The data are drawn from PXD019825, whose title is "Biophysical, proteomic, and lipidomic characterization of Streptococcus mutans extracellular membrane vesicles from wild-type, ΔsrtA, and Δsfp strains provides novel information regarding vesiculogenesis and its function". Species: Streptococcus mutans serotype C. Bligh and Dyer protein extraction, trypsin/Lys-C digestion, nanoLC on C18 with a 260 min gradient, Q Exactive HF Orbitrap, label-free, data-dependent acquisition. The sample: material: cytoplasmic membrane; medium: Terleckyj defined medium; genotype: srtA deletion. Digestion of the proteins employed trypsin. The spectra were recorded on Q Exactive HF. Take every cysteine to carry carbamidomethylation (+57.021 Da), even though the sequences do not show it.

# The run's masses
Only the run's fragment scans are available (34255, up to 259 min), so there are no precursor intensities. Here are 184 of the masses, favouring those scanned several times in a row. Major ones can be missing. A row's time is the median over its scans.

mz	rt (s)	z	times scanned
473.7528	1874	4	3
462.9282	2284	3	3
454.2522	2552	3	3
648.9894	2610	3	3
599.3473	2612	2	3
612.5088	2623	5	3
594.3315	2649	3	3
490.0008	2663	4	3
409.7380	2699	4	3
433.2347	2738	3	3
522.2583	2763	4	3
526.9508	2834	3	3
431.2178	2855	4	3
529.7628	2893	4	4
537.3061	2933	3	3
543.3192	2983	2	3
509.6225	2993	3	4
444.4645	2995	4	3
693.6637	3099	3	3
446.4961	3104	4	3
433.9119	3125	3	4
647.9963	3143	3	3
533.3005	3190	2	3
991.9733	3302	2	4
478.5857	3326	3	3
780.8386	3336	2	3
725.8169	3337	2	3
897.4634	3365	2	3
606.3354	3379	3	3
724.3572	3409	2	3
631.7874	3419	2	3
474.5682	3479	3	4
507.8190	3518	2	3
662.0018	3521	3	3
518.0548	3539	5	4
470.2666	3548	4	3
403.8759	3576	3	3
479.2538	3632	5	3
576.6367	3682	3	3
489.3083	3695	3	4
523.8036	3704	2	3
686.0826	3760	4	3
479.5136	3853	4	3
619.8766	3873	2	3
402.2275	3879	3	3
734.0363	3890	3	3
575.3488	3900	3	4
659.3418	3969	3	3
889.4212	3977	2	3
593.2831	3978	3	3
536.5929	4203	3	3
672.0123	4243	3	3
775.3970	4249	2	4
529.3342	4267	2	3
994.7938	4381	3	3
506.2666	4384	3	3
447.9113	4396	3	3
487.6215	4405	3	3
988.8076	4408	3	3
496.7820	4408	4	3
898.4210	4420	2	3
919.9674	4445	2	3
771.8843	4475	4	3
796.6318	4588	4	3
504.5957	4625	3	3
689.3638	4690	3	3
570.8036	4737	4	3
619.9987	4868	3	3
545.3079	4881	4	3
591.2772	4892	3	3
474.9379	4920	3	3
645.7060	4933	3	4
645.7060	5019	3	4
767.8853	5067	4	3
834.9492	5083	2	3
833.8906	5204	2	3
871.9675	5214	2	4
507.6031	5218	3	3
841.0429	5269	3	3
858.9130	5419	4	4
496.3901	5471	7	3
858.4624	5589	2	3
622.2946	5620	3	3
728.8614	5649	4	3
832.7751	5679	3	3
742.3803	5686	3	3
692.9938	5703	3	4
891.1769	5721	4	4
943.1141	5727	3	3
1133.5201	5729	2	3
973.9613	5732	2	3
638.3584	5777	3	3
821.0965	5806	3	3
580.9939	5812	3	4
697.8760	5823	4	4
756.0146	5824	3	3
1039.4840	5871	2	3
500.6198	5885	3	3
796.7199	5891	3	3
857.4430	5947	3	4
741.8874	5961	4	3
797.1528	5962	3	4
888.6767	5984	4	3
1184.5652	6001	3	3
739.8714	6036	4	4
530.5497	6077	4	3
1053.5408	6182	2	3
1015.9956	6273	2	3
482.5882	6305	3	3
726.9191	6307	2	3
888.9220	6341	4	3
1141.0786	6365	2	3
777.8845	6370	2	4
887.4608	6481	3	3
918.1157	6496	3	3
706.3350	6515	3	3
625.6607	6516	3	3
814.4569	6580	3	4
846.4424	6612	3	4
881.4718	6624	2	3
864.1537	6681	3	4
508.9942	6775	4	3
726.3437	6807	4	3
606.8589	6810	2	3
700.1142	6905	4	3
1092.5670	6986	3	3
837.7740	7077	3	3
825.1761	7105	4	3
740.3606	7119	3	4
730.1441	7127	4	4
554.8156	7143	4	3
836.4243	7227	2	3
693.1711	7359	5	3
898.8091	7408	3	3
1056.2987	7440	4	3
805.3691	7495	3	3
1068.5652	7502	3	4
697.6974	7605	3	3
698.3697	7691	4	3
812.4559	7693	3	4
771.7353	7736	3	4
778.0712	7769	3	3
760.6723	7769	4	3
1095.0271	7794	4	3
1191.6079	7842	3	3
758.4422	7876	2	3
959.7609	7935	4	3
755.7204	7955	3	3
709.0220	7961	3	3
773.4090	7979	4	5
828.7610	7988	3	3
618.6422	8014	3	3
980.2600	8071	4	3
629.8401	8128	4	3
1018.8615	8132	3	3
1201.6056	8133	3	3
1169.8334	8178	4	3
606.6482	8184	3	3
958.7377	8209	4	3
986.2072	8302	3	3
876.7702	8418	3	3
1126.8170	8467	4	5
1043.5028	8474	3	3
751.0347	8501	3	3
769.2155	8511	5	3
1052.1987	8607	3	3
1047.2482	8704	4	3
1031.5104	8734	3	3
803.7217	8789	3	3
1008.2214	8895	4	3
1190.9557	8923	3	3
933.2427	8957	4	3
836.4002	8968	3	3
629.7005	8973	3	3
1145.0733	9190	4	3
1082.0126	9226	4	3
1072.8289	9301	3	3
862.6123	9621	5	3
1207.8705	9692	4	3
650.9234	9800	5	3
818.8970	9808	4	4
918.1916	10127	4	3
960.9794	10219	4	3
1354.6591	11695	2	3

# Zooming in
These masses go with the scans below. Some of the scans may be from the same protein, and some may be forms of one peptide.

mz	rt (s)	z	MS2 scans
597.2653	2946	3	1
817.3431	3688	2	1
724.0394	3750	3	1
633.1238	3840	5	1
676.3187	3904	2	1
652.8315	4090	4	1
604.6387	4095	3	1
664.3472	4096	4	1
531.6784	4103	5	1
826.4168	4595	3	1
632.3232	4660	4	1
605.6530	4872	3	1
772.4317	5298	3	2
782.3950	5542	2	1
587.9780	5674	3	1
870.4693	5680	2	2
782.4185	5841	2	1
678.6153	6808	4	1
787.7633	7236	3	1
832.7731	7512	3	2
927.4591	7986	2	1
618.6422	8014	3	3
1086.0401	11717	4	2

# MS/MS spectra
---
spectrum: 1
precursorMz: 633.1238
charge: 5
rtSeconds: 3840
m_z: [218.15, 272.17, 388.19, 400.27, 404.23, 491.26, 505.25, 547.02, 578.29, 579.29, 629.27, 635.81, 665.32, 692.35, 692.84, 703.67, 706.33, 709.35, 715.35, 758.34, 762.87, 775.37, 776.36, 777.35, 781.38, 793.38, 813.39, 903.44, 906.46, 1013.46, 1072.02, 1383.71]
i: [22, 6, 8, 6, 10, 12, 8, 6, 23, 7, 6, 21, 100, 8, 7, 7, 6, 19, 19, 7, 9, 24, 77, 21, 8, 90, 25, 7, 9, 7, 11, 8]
Assignments: 218.15 = y2 +AK, 404.23 = y3 +W, 491.26 = y4 +S, 578.29 = y5 +S, 665.32 = y6 +S, 793.38 = y7 +Q, 906.46 = y8 +L, 505.25 = b9(2+), 635.81 = b11(2+) +NF, 692.35 = b12(2+) +I, 1072.02 = b19(2+), 775.37 = y7-18, 776.36 = y7-17, 388.19 = y7-18(2+)
Peptide matches:
#1 IGISKEEHDNFIKNSSQTNLLQSSSWAK (prob. 90%)

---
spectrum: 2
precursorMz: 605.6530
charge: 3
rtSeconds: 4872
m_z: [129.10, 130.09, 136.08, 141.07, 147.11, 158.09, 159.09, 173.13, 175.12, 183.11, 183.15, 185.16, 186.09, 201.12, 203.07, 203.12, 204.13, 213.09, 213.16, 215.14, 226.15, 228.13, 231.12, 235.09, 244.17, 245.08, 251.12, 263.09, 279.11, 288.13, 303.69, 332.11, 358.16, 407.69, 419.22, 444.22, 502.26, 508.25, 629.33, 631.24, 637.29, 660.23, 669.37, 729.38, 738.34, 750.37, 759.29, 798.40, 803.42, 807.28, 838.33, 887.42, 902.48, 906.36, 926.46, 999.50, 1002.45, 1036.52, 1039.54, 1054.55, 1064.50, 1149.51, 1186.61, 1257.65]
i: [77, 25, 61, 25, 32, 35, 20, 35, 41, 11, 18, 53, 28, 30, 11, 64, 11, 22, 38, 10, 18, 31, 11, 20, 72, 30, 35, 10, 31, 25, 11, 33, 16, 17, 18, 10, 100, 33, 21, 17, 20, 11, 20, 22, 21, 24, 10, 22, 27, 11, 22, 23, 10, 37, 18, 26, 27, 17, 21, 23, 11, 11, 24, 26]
Assignments: 147.11 = y1 +K, 204.13 = y2 +G, 419.22 = y4 +SQ, 669.37 = y6 +HL, 798.40 = y7 +E, 926.46 = y8 +Q, 1039.54 = y9 +L, 1186.61 = y10 +F, 1257.65 = y11 +A, 201.12 = b2 +LS, 629.33 = b6, 129.10 = y1-18, 130.09 = y1-17, 183.11 = b2-18, 999.50 = b9-18, 173.13 = a2, 332.11 = internal-SDE, 358.16 = internal-DEI
Peptide matches:
#1 LSDEIAFLQEHLSQGK (prob. 90%)

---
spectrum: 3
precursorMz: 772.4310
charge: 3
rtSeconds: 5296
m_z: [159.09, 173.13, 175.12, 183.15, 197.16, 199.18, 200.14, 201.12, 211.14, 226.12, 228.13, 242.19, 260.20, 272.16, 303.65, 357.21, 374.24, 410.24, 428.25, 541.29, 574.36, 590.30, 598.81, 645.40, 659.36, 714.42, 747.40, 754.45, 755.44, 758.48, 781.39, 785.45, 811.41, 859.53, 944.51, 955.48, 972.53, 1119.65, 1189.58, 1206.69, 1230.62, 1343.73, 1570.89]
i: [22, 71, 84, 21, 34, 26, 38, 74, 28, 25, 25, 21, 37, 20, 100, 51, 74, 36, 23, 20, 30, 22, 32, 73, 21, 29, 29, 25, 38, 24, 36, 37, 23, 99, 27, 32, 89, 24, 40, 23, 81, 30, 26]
Assignments: 260.20 = y2 +LK, 374.24 = y3 +N, 574.36 = y5 +SL, 645.40 = y6 +A, 758.48 = y7 +L, 859.53 = y8 +T, 1206.69 = y11 +SFI, 242.19 = b2 +KL, 747.40 = b6, 972.53 = b8 +PQ, 598.81 = b10(2+) +HS, 357.21 = y3-17, 955.48 = b8-17, 590.30 = b10-17(2+), 428.25 = internal-SLNL
Peptide matches:
#1 KLLDNYPQHSFITLASLNLK (prob. 99%)

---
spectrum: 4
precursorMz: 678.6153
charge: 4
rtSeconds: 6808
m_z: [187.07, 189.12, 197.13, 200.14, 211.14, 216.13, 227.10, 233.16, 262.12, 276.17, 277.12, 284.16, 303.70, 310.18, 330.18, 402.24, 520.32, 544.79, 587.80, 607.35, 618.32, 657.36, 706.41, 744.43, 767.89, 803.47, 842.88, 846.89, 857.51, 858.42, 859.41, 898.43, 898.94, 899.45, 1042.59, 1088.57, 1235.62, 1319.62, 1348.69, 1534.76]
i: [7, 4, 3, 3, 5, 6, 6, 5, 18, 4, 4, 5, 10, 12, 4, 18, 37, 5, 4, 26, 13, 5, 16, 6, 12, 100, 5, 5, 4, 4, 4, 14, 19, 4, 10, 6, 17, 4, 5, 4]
Assignments: 310.18 = y2 +YK, 520.32 = y4 +PL, 607.35 = y5 +S, 706.41 = y6 +V, 803.47 = y7 +P, 402.24 = y7(2+), 216.13 = b2 +SK, 1088.57 = b9, 544.79 = b9(2+), 1235.62 = b10 +F, 618.32 = b10(2+), 1534.76 = b13 +IGE, 767.89 = b13(2+), 898.43 = b15(2+) +FN, 187.07 = internal-GE, 197.13 = internal-PV, 211.14 = internal-LP, 227.10 = internal-PE, 262.12 = internal-FN, 276.17 = internal-KF, 277.12 = internal-EF, 284.16 = internal-PVS, 657.36 = internal-PVSPLY, 898.94 = b15(2+) 13C
Peptide matches:
#1 SKFKPEIEEFIGEFNLPVSPLYK (prob. 90%)

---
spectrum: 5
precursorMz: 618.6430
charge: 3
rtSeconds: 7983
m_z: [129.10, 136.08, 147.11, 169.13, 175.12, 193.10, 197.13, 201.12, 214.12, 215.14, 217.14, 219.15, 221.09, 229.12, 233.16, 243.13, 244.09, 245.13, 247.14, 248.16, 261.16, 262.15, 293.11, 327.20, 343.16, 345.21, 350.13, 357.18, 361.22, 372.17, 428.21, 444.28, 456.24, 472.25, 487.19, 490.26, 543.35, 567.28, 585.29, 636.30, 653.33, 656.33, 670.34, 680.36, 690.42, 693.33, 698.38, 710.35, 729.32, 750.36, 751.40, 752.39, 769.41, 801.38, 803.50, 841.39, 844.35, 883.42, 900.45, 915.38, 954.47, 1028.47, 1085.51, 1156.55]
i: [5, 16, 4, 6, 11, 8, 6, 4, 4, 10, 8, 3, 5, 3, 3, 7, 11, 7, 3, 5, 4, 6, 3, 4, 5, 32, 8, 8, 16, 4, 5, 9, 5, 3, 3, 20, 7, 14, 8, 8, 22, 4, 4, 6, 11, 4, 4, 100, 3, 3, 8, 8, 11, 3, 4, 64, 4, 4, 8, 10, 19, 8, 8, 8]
Assignments: 175.12 = y1 +R, 262.15 = y2 +S, 361.22 = y3 +V, 490.26 = y4 +E, 653.33 = y5 +Y, 710.35 = y6 +G, 841.39 = y7 +M, 954.47 = y8 +L, 1085.51 = y9 +M, 1156.55 = y10 +A, 243.13 = b2 +EL, 456.24 = b4 +VN, 585.29 = b5 +E, 698.38 = b6 +I, 769.41 = b7 +A, 900.45 = b8 +M, 245.13 = y2-17, 472.25 = y4-18, 636.30 = y5-17, 567.28 = b5-18, 680.36 = b6-18, 751.40 = b7-18, 883.42 = b8-17, 215.14 = a2, 193.10 = internal-GY-28, 201.12 = internal-EV-28, 214.12 = internal-VN, 221.09 = internal-GY, 229.12 = internal-EV, 244.09 = internal-NE, 293.11 = internal-YE, 327.20 = internal-LVN, 343.16 = internal-VNE, 350.13 = internal-GYE, 357.18 = internal-NEI, 136.08 = Y immonium
Peptide matches:
#1 ELVNEIAMLMGYEVSR (prob. 99%)
Likely interfering peptide: AYHDLEDALKDIDAVLFVVPTK (4+), giving 147.11 = y1, 248.16 = y2, 345.21 = y3, 372.17 = b3, 444.28 = y4, 487.19 = b4, 543.35 = y5, 690.42 = y6, 729.32 = b6, 803.50 = y7, 844.35 = b7, 915.38 = b8, 1028.47 = b9

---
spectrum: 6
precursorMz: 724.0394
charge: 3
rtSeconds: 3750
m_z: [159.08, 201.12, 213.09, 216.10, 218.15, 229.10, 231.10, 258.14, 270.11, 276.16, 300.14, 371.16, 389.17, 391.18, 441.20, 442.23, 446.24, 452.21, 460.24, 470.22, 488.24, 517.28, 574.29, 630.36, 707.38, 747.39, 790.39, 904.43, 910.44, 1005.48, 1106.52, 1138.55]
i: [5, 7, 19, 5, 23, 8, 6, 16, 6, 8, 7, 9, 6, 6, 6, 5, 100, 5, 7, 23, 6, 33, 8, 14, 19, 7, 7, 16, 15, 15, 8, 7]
Assignments: 276.16 = y2 +EK, 391.18 = y3 +D, 747.39 = y7, 1138.55 = y10 +DIY, 707.38 = b6, 460.24 = b8(2+) +PD, 574.29 = b10(2+) +ID, 258.14 = y2-18, 441.20 = internal-PDID, 442.23 = internal-LQEA
Peptide matches:
#1 KLQEAHPDIDIYTAALDEK (prob. 90%)

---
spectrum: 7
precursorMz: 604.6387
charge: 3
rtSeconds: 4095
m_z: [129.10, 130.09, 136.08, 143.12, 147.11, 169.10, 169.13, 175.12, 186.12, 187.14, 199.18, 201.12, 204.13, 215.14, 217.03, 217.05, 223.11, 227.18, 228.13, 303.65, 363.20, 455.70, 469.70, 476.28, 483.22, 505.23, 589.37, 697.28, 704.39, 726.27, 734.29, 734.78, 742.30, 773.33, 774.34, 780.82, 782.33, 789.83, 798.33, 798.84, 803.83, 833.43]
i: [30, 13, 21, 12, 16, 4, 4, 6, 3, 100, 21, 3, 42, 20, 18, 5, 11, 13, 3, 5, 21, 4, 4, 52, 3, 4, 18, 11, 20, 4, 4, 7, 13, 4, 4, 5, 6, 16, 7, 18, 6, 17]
Assignments: 175.12 = y1 +R, 363.20 = y3 +ST, 476.28 = y4 +I, 589.37 = y5 +I, 704.39 = y6 +D, 833.43 = y7 +E, 227.18 = b2 +IL, 199.18 = a2, 136.08 = Y immonium
Peptide matches:
#1 ILSYTENGTEDIISTR (prob. 90%)

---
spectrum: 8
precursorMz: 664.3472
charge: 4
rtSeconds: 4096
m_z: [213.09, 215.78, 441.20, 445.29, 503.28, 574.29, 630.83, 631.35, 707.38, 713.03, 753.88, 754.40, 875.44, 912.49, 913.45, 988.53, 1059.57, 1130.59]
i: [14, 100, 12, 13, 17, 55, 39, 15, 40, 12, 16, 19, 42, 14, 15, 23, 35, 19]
Relative to scan 6, the neutral mass is about 484.26 Da heavier. Recurring here: scan 6's b6 and b10(2+). Shifted by that mass: that scan's y3 to 875.44 (y7 here).
Assignments: 503.28 = y4, 875.44 = y7 +DEK, 988.53 = y8 +L, 1059.57 = y9 +A, 1130.59 = y10 +A, 754.40 = y13(2+) +IYT, 707.38 = b6, 574.29 = b10(2+), 630.83 = b11(2+) +I, 753.88 = b13-18(2+), 213.09 = internal-PD, 441.20 = internal-PDID
Peptide matches:
#1 KLQEAHPDIDIYTAALDEKLNEK (prob. 90%)

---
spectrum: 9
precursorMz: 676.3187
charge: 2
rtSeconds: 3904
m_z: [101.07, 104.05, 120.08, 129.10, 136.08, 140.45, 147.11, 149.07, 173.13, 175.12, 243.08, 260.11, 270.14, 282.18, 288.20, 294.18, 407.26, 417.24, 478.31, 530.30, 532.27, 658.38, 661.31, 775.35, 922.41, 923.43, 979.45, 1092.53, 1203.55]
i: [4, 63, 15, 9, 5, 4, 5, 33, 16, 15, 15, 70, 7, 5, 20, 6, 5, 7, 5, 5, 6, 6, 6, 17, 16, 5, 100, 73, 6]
Assignments: 175.12 = y1 +R, 288.20 = y2 +I, 417.24 = y3 +E, 532.27 = y4 +D, 661.31 = y5 +E, 775.35 = y6 +N, 922.41 = y7 +F, 979.45 = y8 +G, 1092.53 = y9 +I, 260.11 = b2 +MQ, 1203.55 = y10-17, 243.08 = b2-17, 101.07 = Q immonium, 104.05 = M immonium, 120.08 = F immonium
Peptide matches:
#1 MQIGFNEDEIR (prob. 99%)

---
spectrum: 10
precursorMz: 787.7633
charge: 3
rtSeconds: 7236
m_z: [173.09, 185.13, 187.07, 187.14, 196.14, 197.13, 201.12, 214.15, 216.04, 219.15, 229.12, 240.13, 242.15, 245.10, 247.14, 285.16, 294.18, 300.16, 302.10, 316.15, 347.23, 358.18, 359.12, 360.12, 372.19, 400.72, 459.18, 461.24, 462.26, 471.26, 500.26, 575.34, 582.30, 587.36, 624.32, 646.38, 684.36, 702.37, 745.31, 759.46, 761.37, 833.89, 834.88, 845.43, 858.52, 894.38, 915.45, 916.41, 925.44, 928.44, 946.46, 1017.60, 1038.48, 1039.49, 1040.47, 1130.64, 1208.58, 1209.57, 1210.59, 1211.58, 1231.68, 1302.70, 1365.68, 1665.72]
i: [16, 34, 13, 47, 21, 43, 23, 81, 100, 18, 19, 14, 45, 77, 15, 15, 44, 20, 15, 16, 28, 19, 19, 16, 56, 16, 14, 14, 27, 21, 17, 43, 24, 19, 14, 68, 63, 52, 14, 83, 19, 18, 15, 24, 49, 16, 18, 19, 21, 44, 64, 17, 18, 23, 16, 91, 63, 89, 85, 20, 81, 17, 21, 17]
Assignments: 347.23 = y3 +SLK, 462.26 = y4 +D, 575.34 = y5 +I, 646.38 = y6 +A, 759.46 = y7 +L, 858.52 = y8 +V, 1130.64 = y12, 1231.68 = y13 +T, 242.15 = b2 +QI, 587.36 = b5 +FVV, 702.37 = b6 +D, 946.46 = b8 +PM[Oxidation], 372.19 = b3-17, 471.26 = b4-17, 684.36 = b6-18, 214.15 = a2, 173.09 = internal-AT, 185.13 = internal-LA, 201.12 = internal-SL, 219.15 = internal-FV-28, 229.12 = internal-ID, 245.10 = internal-PM[Oxidation], 247.14 = internal-FV, 300.16 = internal-AID, 316.15 = internal-IDS, 358.18 = internal-PM[Oxidation]L, 360.12 = internal-DPM[Oxidation], 461.24 = internal-FVVD
Peptide matches:
#1 QIFVVDPM[Oxidation]LATGGSAVLAIDSLK (prob. 99%)

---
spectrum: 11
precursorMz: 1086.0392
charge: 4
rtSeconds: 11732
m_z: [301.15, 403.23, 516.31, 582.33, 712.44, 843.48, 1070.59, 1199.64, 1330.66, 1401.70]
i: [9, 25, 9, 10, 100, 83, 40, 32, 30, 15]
Assignments: 403.23 = y3 +EVR, 516.31 = y4 +L, 712.44 = y6 +PV, 843.48 = y7 +M, 1070.59 = y9 +NI, 1199.64 = y10 +E, 1330.66 = y11 +M, 1401.70 = y12 +A, 301.15 = b4, 582.33 = b7-18
Peptide matches:
#1 GTAASIVYGAFEQIKEATGNDALEVFEQAMENIMPVLEVR (prob. 60%)
#2 other (prob. 40%)

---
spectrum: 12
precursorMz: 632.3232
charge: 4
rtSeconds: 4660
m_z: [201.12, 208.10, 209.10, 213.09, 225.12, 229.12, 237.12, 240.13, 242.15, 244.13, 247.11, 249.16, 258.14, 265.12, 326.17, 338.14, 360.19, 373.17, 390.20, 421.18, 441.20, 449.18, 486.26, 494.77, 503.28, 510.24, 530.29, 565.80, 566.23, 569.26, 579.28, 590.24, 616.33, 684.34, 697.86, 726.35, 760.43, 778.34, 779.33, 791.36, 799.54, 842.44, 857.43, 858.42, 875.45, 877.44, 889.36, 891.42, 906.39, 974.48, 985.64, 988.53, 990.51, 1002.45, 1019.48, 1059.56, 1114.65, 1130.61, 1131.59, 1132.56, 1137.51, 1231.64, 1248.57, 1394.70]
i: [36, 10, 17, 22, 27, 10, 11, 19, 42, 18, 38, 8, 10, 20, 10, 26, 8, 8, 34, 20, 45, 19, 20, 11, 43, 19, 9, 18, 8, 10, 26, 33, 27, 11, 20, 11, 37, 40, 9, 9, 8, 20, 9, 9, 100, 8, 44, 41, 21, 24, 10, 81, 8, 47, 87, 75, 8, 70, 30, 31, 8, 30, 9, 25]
Against scan 8, this peptide measures about 128.10 Da lighter. The peaks in common include that scan's y4, y7, y8, y9 and y10. Moved by the same mass, divided by the ion's charge: that scan's b6 to 579.28 (b5 here), b10(2+) to 510.24 (b9(2+) here).
Assignments: 390.20 = y3 +NEK, 503.28 = y4 +L, 760.43 = y6 +EK, 875.45 = y7 +D, 988.53 = y8 +L, 494.77 = y8(2+), 1059.56 = y9 +A, 530.29 = y9(2+), 1130.61 = y10 +A, 565.80 = y10(2+), 1231.64 = y11 +T, 616.33 = y11(2+), 1394.70 = y12 +Y, 697.86 = y12(2+), 974.48 = y17(2+), 242.15 = b2 +LQ, 579.28 = b5 +EAH, 791.36 = b7 +PD, 1019.48 = b9 +ID, 510.24 = b9(2+), 1132.56 = b10 +I, 258.14 = y2-18, 373.17 = y3-17, 486.26 = y4-17, 857.43 = y7-18, 858.42 = y7-17, 225.12 = b2-17, 1002.45 = b9-17, 201.12 = internal-DI-28, 209.10 = internal-AH, 213.09 = internal-PD, 229.12 = internal-DI, 237.12 = internal-YT-28, 244.13 = internal-TAA, 247.11 = internal-YT-18, 265.12 = internal-YT, 326.17 = internal-PDI, 338.14 = internal-EAH, 421.18 = internal-AHPD, 441.20 = internal-PDID
Peptide matches:
#1 LQEAHPDIDIYTAALDEKLNEK (prob. 95%)

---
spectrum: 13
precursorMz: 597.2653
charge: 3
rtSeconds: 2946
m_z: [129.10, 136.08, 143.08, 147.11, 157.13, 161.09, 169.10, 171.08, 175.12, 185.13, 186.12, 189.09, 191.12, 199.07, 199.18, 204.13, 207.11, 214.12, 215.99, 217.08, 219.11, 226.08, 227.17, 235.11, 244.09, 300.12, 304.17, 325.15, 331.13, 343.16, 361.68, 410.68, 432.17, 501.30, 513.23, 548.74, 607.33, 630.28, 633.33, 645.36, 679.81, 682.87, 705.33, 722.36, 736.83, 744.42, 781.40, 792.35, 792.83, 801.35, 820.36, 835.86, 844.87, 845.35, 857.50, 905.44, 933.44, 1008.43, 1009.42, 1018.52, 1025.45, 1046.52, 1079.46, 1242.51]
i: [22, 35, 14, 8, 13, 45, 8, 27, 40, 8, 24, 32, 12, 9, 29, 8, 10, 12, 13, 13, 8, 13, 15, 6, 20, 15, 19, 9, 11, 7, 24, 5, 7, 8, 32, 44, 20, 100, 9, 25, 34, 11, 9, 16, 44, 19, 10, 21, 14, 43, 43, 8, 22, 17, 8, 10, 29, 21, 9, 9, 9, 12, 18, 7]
Assignments: 175.12 = y1 +R, 607.33 = y4 +EFR, 304.17 = y4(2+), 722.36 = y5 +D, 361.68 = y5(2+), 1025.45 = y8 +GMD, 513.23 = y8(2+), 548.74 = y9(2+) +A, 630.28 = y10(2+) +Y, 679.81 = y11(2+) +V, 736.83 = y12(2+) +N, 801.35 = y13(2+) +E, 844.87 = y14(2+) +S, 189.09 = b2 +TS, 432.17 = b4 +EN, 705.33 = y5-17, 820.36 = y6-17, 410.68 = y6-17(2+), 1008.43 = y8-17, 1079.46 = y9-17, 1242.51 = y10-17, 792.35 = y13-18(2+), 792.83 = y13-17(2+), 835.86 = y14-18(2+), 171.08 = b2-18, 300.12 = b3-18, 161.09 = a2, 186.12 = internal-NV-28, 199.07 = internal-SE-18, 207.11 = internal-YA-28, 214.12 = internal-NV, 217.08 = internal-SE, 226.08 = internal-EN-18, 235.11 = internal-YA, 244.09 = internal-EN, 325.15 = internal-ENV-18, 331.13 = internal-SEN, 343.16 = internal-ENV, 136.08 = Y immonium
Peptide matches:
#1 TSENVYAGMDDEFRR (prob. 99%)

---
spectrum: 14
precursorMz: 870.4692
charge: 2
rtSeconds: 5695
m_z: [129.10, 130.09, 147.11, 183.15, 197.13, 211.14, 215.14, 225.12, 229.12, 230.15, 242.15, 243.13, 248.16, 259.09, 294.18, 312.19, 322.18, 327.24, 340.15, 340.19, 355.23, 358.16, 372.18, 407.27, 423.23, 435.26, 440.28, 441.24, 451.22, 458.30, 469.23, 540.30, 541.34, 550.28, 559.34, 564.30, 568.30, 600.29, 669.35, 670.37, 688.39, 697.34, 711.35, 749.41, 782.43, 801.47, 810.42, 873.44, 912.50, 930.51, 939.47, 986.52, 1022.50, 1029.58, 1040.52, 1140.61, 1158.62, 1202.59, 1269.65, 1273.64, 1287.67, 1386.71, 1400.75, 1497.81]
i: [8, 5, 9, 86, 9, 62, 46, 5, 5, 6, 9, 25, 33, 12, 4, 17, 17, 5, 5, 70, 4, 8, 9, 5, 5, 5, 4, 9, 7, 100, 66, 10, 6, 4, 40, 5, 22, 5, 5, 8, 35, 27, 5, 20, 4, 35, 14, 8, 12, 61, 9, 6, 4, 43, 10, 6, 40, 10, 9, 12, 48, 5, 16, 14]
Assignments: 147.11 = y1 +K, 248.16 = y2 +T, 458.30 = y4 +PI, 559.34 = y5 +T, 688.39 = y6 +E, 801.47 = y7 +I, 930.51 = y8 +E, 1029.58 = y9 +V, 1158.62 = y10 +E, 1287.67 = y11 +E, 1400.75 = y12 +L, 1497.81 = y13 +P, 749.41 = y13(2+), 243.13 = b2 +EL, 340.19 = b3 +P, 711.35 = b6 +LEE, 810.42 = b7 +V, 939.47 = b8 +E, 129.10 = y1-18, 130.09 = y1-17, 230.15 = y2-18, 440.28 = y4-18, 541.34 = y5-18, 670.37 = y6-18, 912.50 = y8-18, 1140.61 = y10-18, 1269.65 = y11-18, 225.12 = b2-18, 322.18 = b3-18, 435.26 = b4-18, 564.30 = b5-18, 215.14 = a2, 312.19 = a3, 782.43 = a7, 183.15 = internal-LP-28, 211.14 = internal-LP, 229.12 = internal-EV, 259.09 = internal-EE, 340.15 = internal-EEV-18, 358.16 = internal-EEV, 372.18 = internal-LEE, 441.24 = internal-IETP, 469.23 = internal-PLEE, 568.30 = internal-PLEEV, 697.34 = internal-PLEEVE
Peptide matches:
#1 ELPLEEVEIETPITK (prob. 99%)

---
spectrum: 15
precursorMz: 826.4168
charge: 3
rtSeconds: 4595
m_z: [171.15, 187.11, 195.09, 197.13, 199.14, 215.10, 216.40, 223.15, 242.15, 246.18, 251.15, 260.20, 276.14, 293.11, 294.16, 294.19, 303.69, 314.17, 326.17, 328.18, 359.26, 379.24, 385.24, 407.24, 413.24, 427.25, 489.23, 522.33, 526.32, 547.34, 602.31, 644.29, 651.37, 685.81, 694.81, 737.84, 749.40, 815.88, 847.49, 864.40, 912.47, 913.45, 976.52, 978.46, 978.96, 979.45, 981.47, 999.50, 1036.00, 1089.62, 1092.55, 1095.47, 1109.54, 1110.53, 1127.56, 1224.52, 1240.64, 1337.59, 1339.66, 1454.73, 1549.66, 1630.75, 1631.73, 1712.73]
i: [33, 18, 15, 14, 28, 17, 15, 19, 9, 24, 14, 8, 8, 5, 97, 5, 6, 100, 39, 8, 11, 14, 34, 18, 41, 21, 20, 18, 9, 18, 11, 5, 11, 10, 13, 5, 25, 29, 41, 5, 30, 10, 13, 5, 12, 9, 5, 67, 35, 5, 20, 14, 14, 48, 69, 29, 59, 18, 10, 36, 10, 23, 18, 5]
Assignments: 246.18 = y2 +VK, 359.26 = y3 +L, 522.33 = y4 +Y, 651.37 = y5 +E, 847.49 = y7 +PV, 976.52 = y8 +E, 1089.62 = y9 +L, 1036.00 = y17(2+), 1092.55 = y18(2+) +I, 294.16 = b3 +VGH, 407.24 = b4 +I, 644.29 = b11(2+), 694.81 = b12(2+) +T, 1630.75 = b14 +LE, 815.88 = b14(2+), 864.40 = b15(2+) +P, 978.46 = b17(2+) +VE, 276.14 = b3-18, 685.81 = b12-18(2+), 379.24 = a4, 326.17 = internal-EPV, 489.23 = internal-PVEY, 602.31 = internal-PVEYL
Peptide matches:
#1 VGHIGMYRDEETLEPVEYLVK (prob. 99%)

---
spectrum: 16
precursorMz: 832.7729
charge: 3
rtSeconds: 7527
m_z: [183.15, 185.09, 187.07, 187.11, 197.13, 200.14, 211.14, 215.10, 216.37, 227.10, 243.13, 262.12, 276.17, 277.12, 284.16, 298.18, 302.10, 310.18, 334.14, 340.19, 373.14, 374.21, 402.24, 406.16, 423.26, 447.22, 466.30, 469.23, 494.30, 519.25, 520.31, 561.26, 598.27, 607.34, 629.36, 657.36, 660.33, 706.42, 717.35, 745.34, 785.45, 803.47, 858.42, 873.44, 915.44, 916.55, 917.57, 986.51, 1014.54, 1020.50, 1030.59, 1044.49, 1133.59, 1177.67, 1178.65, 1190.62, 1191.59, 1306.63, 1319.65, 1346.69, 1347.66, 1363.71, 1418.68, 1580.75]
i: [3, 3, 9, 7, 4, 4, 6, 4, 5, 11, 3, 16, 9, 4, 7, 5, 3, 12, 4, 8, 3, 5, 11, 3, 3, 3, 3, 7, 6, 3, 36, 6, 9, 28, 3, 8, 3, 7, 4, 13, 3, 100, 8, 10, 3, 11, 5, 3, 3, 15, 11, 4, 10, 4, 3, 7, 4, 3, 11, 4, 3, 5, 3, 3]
Compared with scan 4, this peptide measures about 215.14 Da lighter. Shared peaks include scan 4's y2, y4, y5, y6, y7 and y7(2+). Shifted by that mass, divided by the ion's charge: scan 4's b9 to 873.44 (b7 here), b10 to 1020.50 (b8 here), b13(2+) to 660.33 (b11(2+) here).
Assignments: 310.18 = y2 +YK, 423.26 = y3 +L, 520.31 = y4 +P, 607.34 = y5 +S, 706.42 = y6 +V, 803.47 = y7 +P, 402.24 = y7(2+), 916.55 = y8 +L, 1030.59 = y9 +N, 1177.67 = y10 +F, 1363.71 = y12 +GE, 276.17 = b2 +FK, 873.44 = b7, 1020.50 = b8 +F, 1133.59 = b9 +I, 1190.62 = b10 +G, 1319.65 = b11 +E, 660.33 = b11(2+), 1580.75 = b13 +FN, 785.45 = y7-18, 1346.69 = y12-17, 183.15 = internal-LP-28, 185.09 = internal-SP, 187.07 = internal-GE, 187.11 = internal-VS, 197.13 = internal-PV, 211.14 = internal-LP, 227.10 = internal-PE, 243.13 = internal-EI, 262.12 = internal-FN, 277.12 = internal-EF, 284.16 = internal-PVS, 298.18 = internal-SPL, 334.14 = internal-GEF, 340.19 = internal-PEI, 374.21 = internal-PLY, 406.16 = internal-EEF, 447.22 = internal-EFIG, 469.23 = internal-PEIE, 519.25 = internal-IEEF, 657.36 = internal-PVSPLY, 745.34 = internal-PEIEEF
Peptide matches:
#1 FKPEIEEFIGEFNLPVSPLYK (prob. 99%)

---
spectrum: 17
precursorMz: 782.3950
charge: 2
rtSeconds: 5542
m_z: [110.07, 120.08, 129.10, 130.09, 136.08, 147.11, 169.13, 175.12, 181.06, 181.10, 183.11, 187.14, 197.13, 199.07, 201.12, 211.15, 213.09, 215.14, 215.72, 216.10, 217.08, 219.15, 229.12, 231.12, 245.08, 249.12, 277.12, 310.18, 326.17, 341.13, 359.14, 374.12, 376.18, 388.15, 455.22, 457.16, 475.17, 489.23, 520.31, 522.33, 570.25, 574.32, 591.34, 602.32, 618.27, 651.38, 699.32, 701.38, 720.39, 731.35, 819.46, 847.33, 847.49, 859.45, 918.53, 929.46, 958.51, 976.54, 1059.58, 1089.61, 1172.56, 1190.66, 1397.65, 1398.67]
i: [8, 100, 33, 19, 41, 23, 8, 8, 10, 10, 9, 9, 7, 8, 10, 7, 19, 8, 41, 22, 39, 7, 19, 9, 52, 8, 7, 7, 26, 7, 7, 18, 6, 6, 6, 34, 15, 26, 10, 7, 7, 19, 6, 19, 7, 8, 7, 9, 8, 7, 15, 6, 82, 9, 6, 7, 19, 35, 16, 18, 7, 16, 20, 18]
Relative to scan 15, this peptide measures about 913.45 Da lighter. Shared peaks include scan 15's y4, y5, y7, y8 and y9.
Assignments: 147.11 = y1 +K, 522.33 = y4 +YLV, 651.38 = y5 +E, 847.49 = y7 +PV, 976.54 = y8 +E, 1089.61 = y9 +L, 1190.66 = y10 +T, 245.08 = b2 +DE, 374.12 = b3 +E, 475.17 = b4 +T, 129.10 = y1-18, 130.09 = y1-17, 958.51 = y8-18, 457.16 = b4-18, 570.25 = b5-18, 217.08 = a2, 326.17 = internal-EPV, 455.22 = internal-EPVE, 489.23 = internal-PVEY, 602.32 = internal-PVEYL, 136.08 = Y immonium
Peptide matches:
#1 DEETLEPVEYLVK (prob. 99%)

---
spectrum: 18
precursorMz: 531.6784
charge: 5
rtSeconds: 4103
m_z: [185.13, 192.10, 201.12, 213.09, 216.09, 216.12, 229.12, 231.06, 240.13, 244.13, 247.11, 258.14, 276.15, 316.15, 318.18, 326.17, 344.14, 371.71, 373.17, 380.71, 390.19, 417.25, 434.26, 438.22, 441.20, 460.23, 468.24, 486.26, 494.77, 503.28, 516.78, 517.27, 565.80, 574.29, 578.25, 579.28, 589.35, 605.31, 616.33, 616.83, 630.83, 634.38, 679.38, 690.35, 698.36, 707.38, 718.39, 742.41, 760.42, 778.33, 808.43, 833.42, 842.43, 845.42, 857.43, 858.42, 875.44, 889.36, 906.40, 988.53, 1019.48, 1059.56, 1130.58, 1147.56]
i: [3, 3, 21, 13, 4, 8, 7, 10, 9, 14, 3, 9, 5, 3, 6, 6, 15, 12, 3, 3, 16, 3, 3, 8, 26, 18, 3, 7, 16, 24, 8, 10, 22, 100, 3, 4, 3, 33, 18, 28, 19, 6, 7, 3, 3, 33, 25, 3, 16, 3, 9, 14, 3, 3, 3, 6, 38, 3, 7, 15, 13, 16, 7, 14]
The same neutral mass as scan 8, in a different charge state and at about the same time. Recurring here: that scan's b6, b10(2+), b11(2+), y4, y7, y8, y9 and y10.
Assignments: 276.15 = y2 +EK, 390.19 = y3 +N, 503.28 = y4 +L, 760.42 = y6 +EK, 380.71 = y6(2+), 875.44 = y7 +D, 438.22 = y7(2+), 988.53 = y8 +L, 494.77 = y8(2+), 1059.56 = y9 +A, 1130.58 = y10 +A, 565.80 = y10(2+), 616.33 = y11(2+) +T, 707.38 = b6, 460.23 = b8(2+) +PD, 516.78 = b9(2+) +I, 1147.56 = b10 +D, 574.29 = b10(2+), 630.83 = b11(2+) +I, 258.14 = y2-18, 373.17 = y3-17, 486.26 = y4-17, 742.41 = y6-18, 371.71 = y6-18(2+), 857.43 = y7-18, 858.42 = y7-17, 690.35 = b6-17, 679.38 = a6, 185.13 = internal-AL, 201.12 = internal-DI-28, 213.09 = internal-PD, 229.12 = internal-DI, 244.13 = internal-TAA, 326.17 = internal-PDI, 344.14 = internal-DID, 441.20 = internal-PDID, 517.27 = b9(2+) 13C, 616.83 = y11(2+) 13C
Peptide matches:
#1 KLQEAHPDIDIYTAALDEKLNEK (prob. 99%)

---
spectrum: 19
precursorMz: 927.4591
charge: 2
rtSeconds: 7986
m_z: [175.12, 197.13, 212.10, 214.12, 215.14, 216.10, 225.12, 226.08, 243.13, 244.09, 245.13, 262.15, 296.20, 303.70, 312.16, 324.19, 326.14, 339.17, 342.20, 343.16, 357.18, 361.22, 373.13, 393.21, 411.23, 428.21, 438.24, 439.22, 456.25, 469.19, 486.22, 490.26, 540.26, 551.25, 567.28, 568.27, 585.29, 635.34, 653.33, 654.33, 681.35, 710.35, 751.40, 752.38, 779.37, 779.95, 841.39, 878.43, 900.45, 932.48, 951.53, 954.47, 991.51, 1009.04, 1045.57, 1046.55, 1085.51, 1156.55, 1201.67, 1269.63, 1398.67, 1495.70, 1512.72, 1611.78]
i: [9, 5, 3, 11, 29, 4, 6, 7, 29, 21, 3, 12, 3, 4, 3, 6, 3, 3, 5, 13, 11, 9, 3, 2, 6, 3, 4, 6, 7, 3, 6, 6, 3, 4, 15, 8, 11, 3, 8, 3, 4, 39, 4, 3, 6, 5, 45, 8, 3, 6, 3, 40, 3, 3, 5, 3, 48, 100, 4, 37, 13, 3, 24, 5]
The same neutral mass as scan 5, at another charge and at about the same time. The peaks in common include that scan's y3, y4, y5, y6, y7, y8, y9 and y10.
Assignments: 175.12 = y1 +R, 262.15 = y2 +S, 361.22 = y3 +V, 490.26 = y4 +E, 653.33 = y5 +Y, 710.35 = y6 +G, 841.39 = y7 +M, 954.47 = y8 +L, 1085.51 = y9 +M, 1156.55 = y10 +A, 1269.63 = y11 +I, 1398.67 = y12 +E, 1512.72 = y13 +N, 1611.78 = y14 +V, 243.13 = b2 +EL, 342.20 = b3 +V, 456.25 = b4 +N, 585.29 = b5 +E, 900.45 = b8 +IAM, 1495.70 = y13-17, 225.12 = b2-18, 324.19 = b3-18, 438.24 = b4-18, 439.22 = b4-17, 567.28 = b5-18, 681.35 = b6-17, 751.40 = b7-18, 752.38 = b7-17, 215.14 = a2, 214.12 = internal-VN, 216.10 = internal-NE-28, 226.08 = internal-NE-18, 244.09 = internal-NE, 339.17 = internal-NEI-18, 343.16 = internal-VNE, 357.18 = internal-NEI, 428.21 = internal-NEIA
Peptide matches:
#1 ELVNEIAMLMGYEVSR (prob. 99%)

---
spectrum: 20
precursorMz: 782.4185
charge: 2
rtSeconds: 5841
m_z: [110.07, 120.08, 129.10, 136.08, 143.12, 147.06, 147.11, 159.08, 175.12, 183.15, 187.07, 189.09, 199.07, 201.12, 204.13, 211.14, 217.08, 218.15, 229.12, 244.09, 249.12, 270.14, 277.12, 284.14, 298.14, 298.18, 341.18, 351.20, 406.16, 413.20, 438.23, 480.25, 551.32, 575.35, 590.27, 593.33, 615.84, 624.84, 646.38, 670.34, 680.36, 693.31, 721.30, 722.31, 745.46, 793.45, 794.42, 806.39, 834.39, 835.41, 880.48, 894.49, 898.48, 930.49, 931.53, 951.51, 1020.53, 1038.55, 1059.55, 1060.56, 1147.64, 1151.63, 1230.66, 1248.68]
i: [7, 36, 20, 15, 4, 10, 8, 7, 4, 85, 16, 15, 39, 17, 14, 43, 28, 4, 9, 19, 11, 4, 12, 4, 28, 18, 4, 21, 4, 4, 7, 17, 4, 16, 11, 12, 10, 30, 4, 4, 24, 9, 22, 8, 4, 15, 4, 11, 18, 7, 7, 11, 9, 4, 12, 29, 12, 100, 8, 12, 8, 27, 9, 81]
Assignments: 147.11 = y1 +K, 204.13 = y2 +G, 351.20 = y3 +F, 480.25 = y4 +E, 593.33 = y5 +L, 680.36 = y6 +S, 793.45 = y7 +L, 894.49 = y8 +T, 951.51 = y9 +G, 1038.55 = y10 +S, 1151.63 = y11 +L, 1248.68 = y12 +P, 624.84 = y12(2+), 217.08 = b2 +DT, 413.20 = b4 +VP, 670.34 = b7 +LSG, 129.10 = y1-18, 1020.53 = y10-18, 1230.66 = y12-18, 615.84 = y12-18(2+), 199.07 = b2-18, 298.14 = b3-18, 189.09 = a2, 159.08 = internal-GT, 183.15 = internal-PL-28, 201.12 = internal-TV, 211.14 = internal-PL, 249.12 = internal-EF-28, 277.12 = internal-EF, 298.18 = internal-TVP, 120.08 = F immonium
Peptide matches:
#1 DTVPLSGTLSLEFGK (prob. 99%)
Likely interfering peptide: LDFEEGEVAPLFAK (2+), giving 218.15 = y2, 229.12 = b2, 575.35 = y5, 745.46 = y7, 931.53 = y9, 1060.56 = y10

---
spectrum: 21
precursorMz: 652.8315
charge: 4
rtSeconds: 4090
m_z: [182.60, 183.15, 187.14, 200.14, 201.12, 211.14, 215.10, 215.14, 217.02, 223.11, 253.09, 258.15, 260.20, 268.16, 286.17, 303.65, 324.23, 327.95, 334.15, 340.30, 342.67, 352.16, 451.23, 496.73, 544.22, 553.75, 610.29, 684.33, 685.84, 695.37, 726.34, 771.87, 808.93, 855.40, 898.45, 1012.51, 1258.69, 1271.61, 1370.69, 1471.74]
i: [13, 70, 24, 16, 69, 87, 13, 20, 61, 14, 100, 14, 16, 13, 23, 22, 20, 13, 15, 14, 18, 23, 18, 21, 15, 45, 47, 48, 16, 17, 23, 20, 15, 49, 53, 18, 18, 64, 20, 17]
Assignments: 260.20 = y2 +LK, 187.14 = y3(2+) +L, 1258.69 = y11, 695.37 = y12(2+) +M, 808.93 = y14(2+) +NI, 253.09 = b2 +HD, 352.16 = b3 +V, 451.23 = b4 +V, 726.34 = b6 +FQ, 855.40 = b7 +E, 496.73 = b8(2+) +H, 553.75 = b9(2+) +N, 610.29 = b10(2+) +I, 334.15 = b3-18
Peptide matches:
#1 HDVVFQEHNIMTSPLSRDELLK (prob. 90%)

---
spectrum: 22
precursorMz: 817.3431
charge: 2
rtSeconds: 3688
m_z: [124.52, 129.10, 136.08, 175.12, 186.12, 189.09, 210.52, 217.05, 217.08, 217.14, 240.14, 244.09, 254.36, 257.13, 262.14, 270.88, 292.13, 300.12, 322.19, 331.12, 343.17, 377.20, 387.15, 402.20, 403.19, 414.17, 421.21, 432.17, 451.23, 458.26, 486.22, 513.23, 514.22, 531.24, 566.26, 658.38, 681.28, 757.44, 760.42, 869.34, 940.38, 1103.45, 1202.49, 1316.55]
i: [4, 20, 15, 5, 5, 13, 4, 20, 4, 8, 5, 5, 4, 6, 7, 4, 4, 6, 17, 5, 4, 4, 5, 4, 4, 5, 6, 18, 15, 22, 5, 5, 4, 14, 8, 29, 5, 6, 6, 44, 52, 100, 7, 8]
Compared with scan 13, the neutral mass is about 156.10 Da lighter. Shared peaks include scan 13's b2, b4 and y1. Moved by the same mass: scan 13's y4 to 451.23 (y3 here), y5 to 566.26 (y4 here), y8 to 869.34 (y7 here).
Assignments: 175.12 = y1 +R, 322.19 = y2 +F, 451.23 = y3 +E, 566.26 = y4 +D, 681.28 = y5 +D, 869.34 = y7 +GM, 940.38 = y8 +A, 1103.45 = y9 +Y, 1202.49 = y10 +V, 1316.55 = y11 +N, 189.09 = b2 +TS, 432.17 = b4 +EN, 531.24 = b5 +V, 300.12 = b3-18, 414.17 = b4-18, 513.23 = b5-18, 514.22 = b5-17, 217.08 = internal-SE, 244.09 = internal-EN, 292.13 = internal-YAG, 331.12 = internal-SEN, 136.08 = Y immonium
Peptide matches:
#1 TSENVYAGMDDEFR (prob. 99%)
Likely interfering peptide: EKYLNEVVPALTEK (2+), giving 377.20 = y3, 421.21 = b3, 658.38 = y6, 757.44 = y7

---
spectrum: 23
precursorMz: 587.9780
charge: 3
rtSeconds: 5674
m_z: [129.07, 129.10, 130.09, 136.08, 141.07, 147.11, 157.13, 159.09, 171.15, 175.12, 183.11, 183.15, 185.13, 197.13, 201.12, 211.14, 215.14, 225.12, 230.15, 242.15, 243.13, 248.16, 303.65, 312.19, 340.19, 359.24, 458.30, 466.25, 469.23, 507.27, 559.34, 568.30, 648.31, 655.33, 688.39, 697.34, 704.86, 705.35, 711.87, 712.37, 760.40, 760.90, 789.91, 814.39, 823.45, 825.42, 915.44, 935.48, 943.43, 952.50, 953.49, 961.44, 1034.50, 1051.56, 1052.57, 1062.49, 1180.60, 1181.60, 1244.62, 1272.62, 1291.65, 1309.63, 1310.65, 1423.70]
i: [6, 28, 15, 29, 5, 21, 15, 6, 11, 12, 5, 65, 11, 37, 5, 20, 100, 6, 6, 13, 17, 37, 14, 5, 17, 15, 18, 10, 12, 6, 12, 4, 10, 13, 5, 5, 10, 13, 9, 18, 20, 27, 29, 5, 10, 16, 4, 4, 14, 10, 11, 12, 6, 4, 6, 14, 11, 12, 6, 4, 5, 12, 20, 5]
Relative to scan 14, the neutral mass is about 21.99 Da heavier. Shared peaks include scan 14's b2, b3, y1, y2, y4 and y5. Moved by the same mass: that scan's y7 to 823.45, y8 to 952.50, y9 to 1051.56, y10 to 1180.60, y11 to 1309.63.
Assignments: 147.11 = y1 +K, 248.16 = y2 +T, 458.30 = y4 +PI, 559.34 = y5 +T, 823.45 = y7 +IE[Cation:Na], 952.50 = y8 +E, 1051.56 = y9 +V, 1180.60 = y10 +E, 1309.63 = y11 +E, 655.33 = y11(2+), 711.87 = y12(2+) +L, 760.40 = y13(2+) +P, 507.27 = y13(3+), 243.13 = b2 +EL, 340.19 = b3 +P, 1052.57 = b9, 129.10 = y1-18, 130.09 = y1-17, 230.15 = y2-18, 1291.65 = y11-18, 225.12 = b2-18, 215.14 = a2, 312.19 = a3, 469.23 = internal-PLEE, 697.34 = internal-PLEEVE, 760.90 = y13(2+) 13C, 953.49 = y8 13C, 1181.60 = y10 13C
Peptide matches:
#1 ELPLEEVEIETPITK, carrying a sodium ion in place of a proton (+21.982 Da) at an undetermined site (prob. 90%)

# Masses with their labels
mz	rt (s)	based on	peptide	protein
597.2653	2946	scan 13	TSENVYAGMDDEFRR	murM
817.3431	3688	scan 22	TSENVYAGMDDEFR	murM
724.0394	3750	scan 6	KLQEAHPDIDIYTAALDEK	upp
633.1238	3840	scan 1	IGISKEEHDNFIKNSSQTNLLQSSSWAK	murM
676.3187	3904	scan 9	MQIGFNEDEIR	spx
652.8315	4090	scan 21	HDVVFQEHNIMTSPLSRDELLK	spx
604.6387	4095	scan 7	ILSYTENGTEDIISTR	spx
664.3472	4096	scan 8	KLQEAHPDIDIYTAALDEKLNEK	upp
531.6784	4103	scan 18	KLQEAHPDIDIYTAALDEKLNEK	upp
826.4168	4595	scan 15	VGHIGMYRDEETLEPVEYLVK	upp
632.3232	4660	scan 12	LQEAHPDIDIYTAALDEKLNEK	upp
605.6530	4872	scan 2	LSDEIAFLQEHLSQGK	murM
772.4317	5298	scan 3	KLLDNYPQHSFITLASLNLK	murM
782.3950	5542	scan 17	DEETLEPVEYLVK	upp
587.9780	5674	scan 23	ELPLEEVEIETPITK with a sodium ion in place of a proton (+21.982 Da) (unlocalised)	upp
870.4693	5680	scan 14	ELPLEEVEIETPITK	upp
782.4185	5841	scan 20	DTVPLSGTLSLEFGK	murM
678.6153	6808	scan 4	SKFKPEIEEFIGEFNLPVSPLYK	murM
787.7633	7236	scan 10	QIFVVDPM[Oxidation]LATGGSAVLAIDSLK	upp
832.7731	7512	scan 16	FKPEIEEFIGEFNLPVSPLYK	murM
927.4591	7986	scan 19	ELVNEIAMLMGYEVSR	upp
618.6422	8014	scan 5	ELVNEIAMLMGYEVSR	upp
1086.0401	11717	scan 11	GTAASIVYGAFEQIKEATGNDALEVFEQAMENIMPVLEVR (uncertain)	rpsG, if the peptide is right

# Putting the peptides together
- Scans 1, 2, 3, 4, 13, 16, 20 and 22: 8 peptides of Peptidoglycan branched peptide synthesis protein MurM (murM, Q8DV07). These scans cover residues 6-33, 222-241, 280-325 and 366-388 of its 404 residues.
- Scans 5, 6, 8, 10, 12, 14, 15, 17, 18, 19 and 23: 8 peptides of Uracil phosphoribosyltransferase (upp, Q8DST6). These scans cover residues 31-61, 97-117, 126-148 and 169-191 of its 209 residues.
- Scans 7, 9 and 21: 3 peptides of Global transcriptional regulator Spx (spx, Q8DU17). These scans cover residues 23-60 and 101-111 of its 137 residues.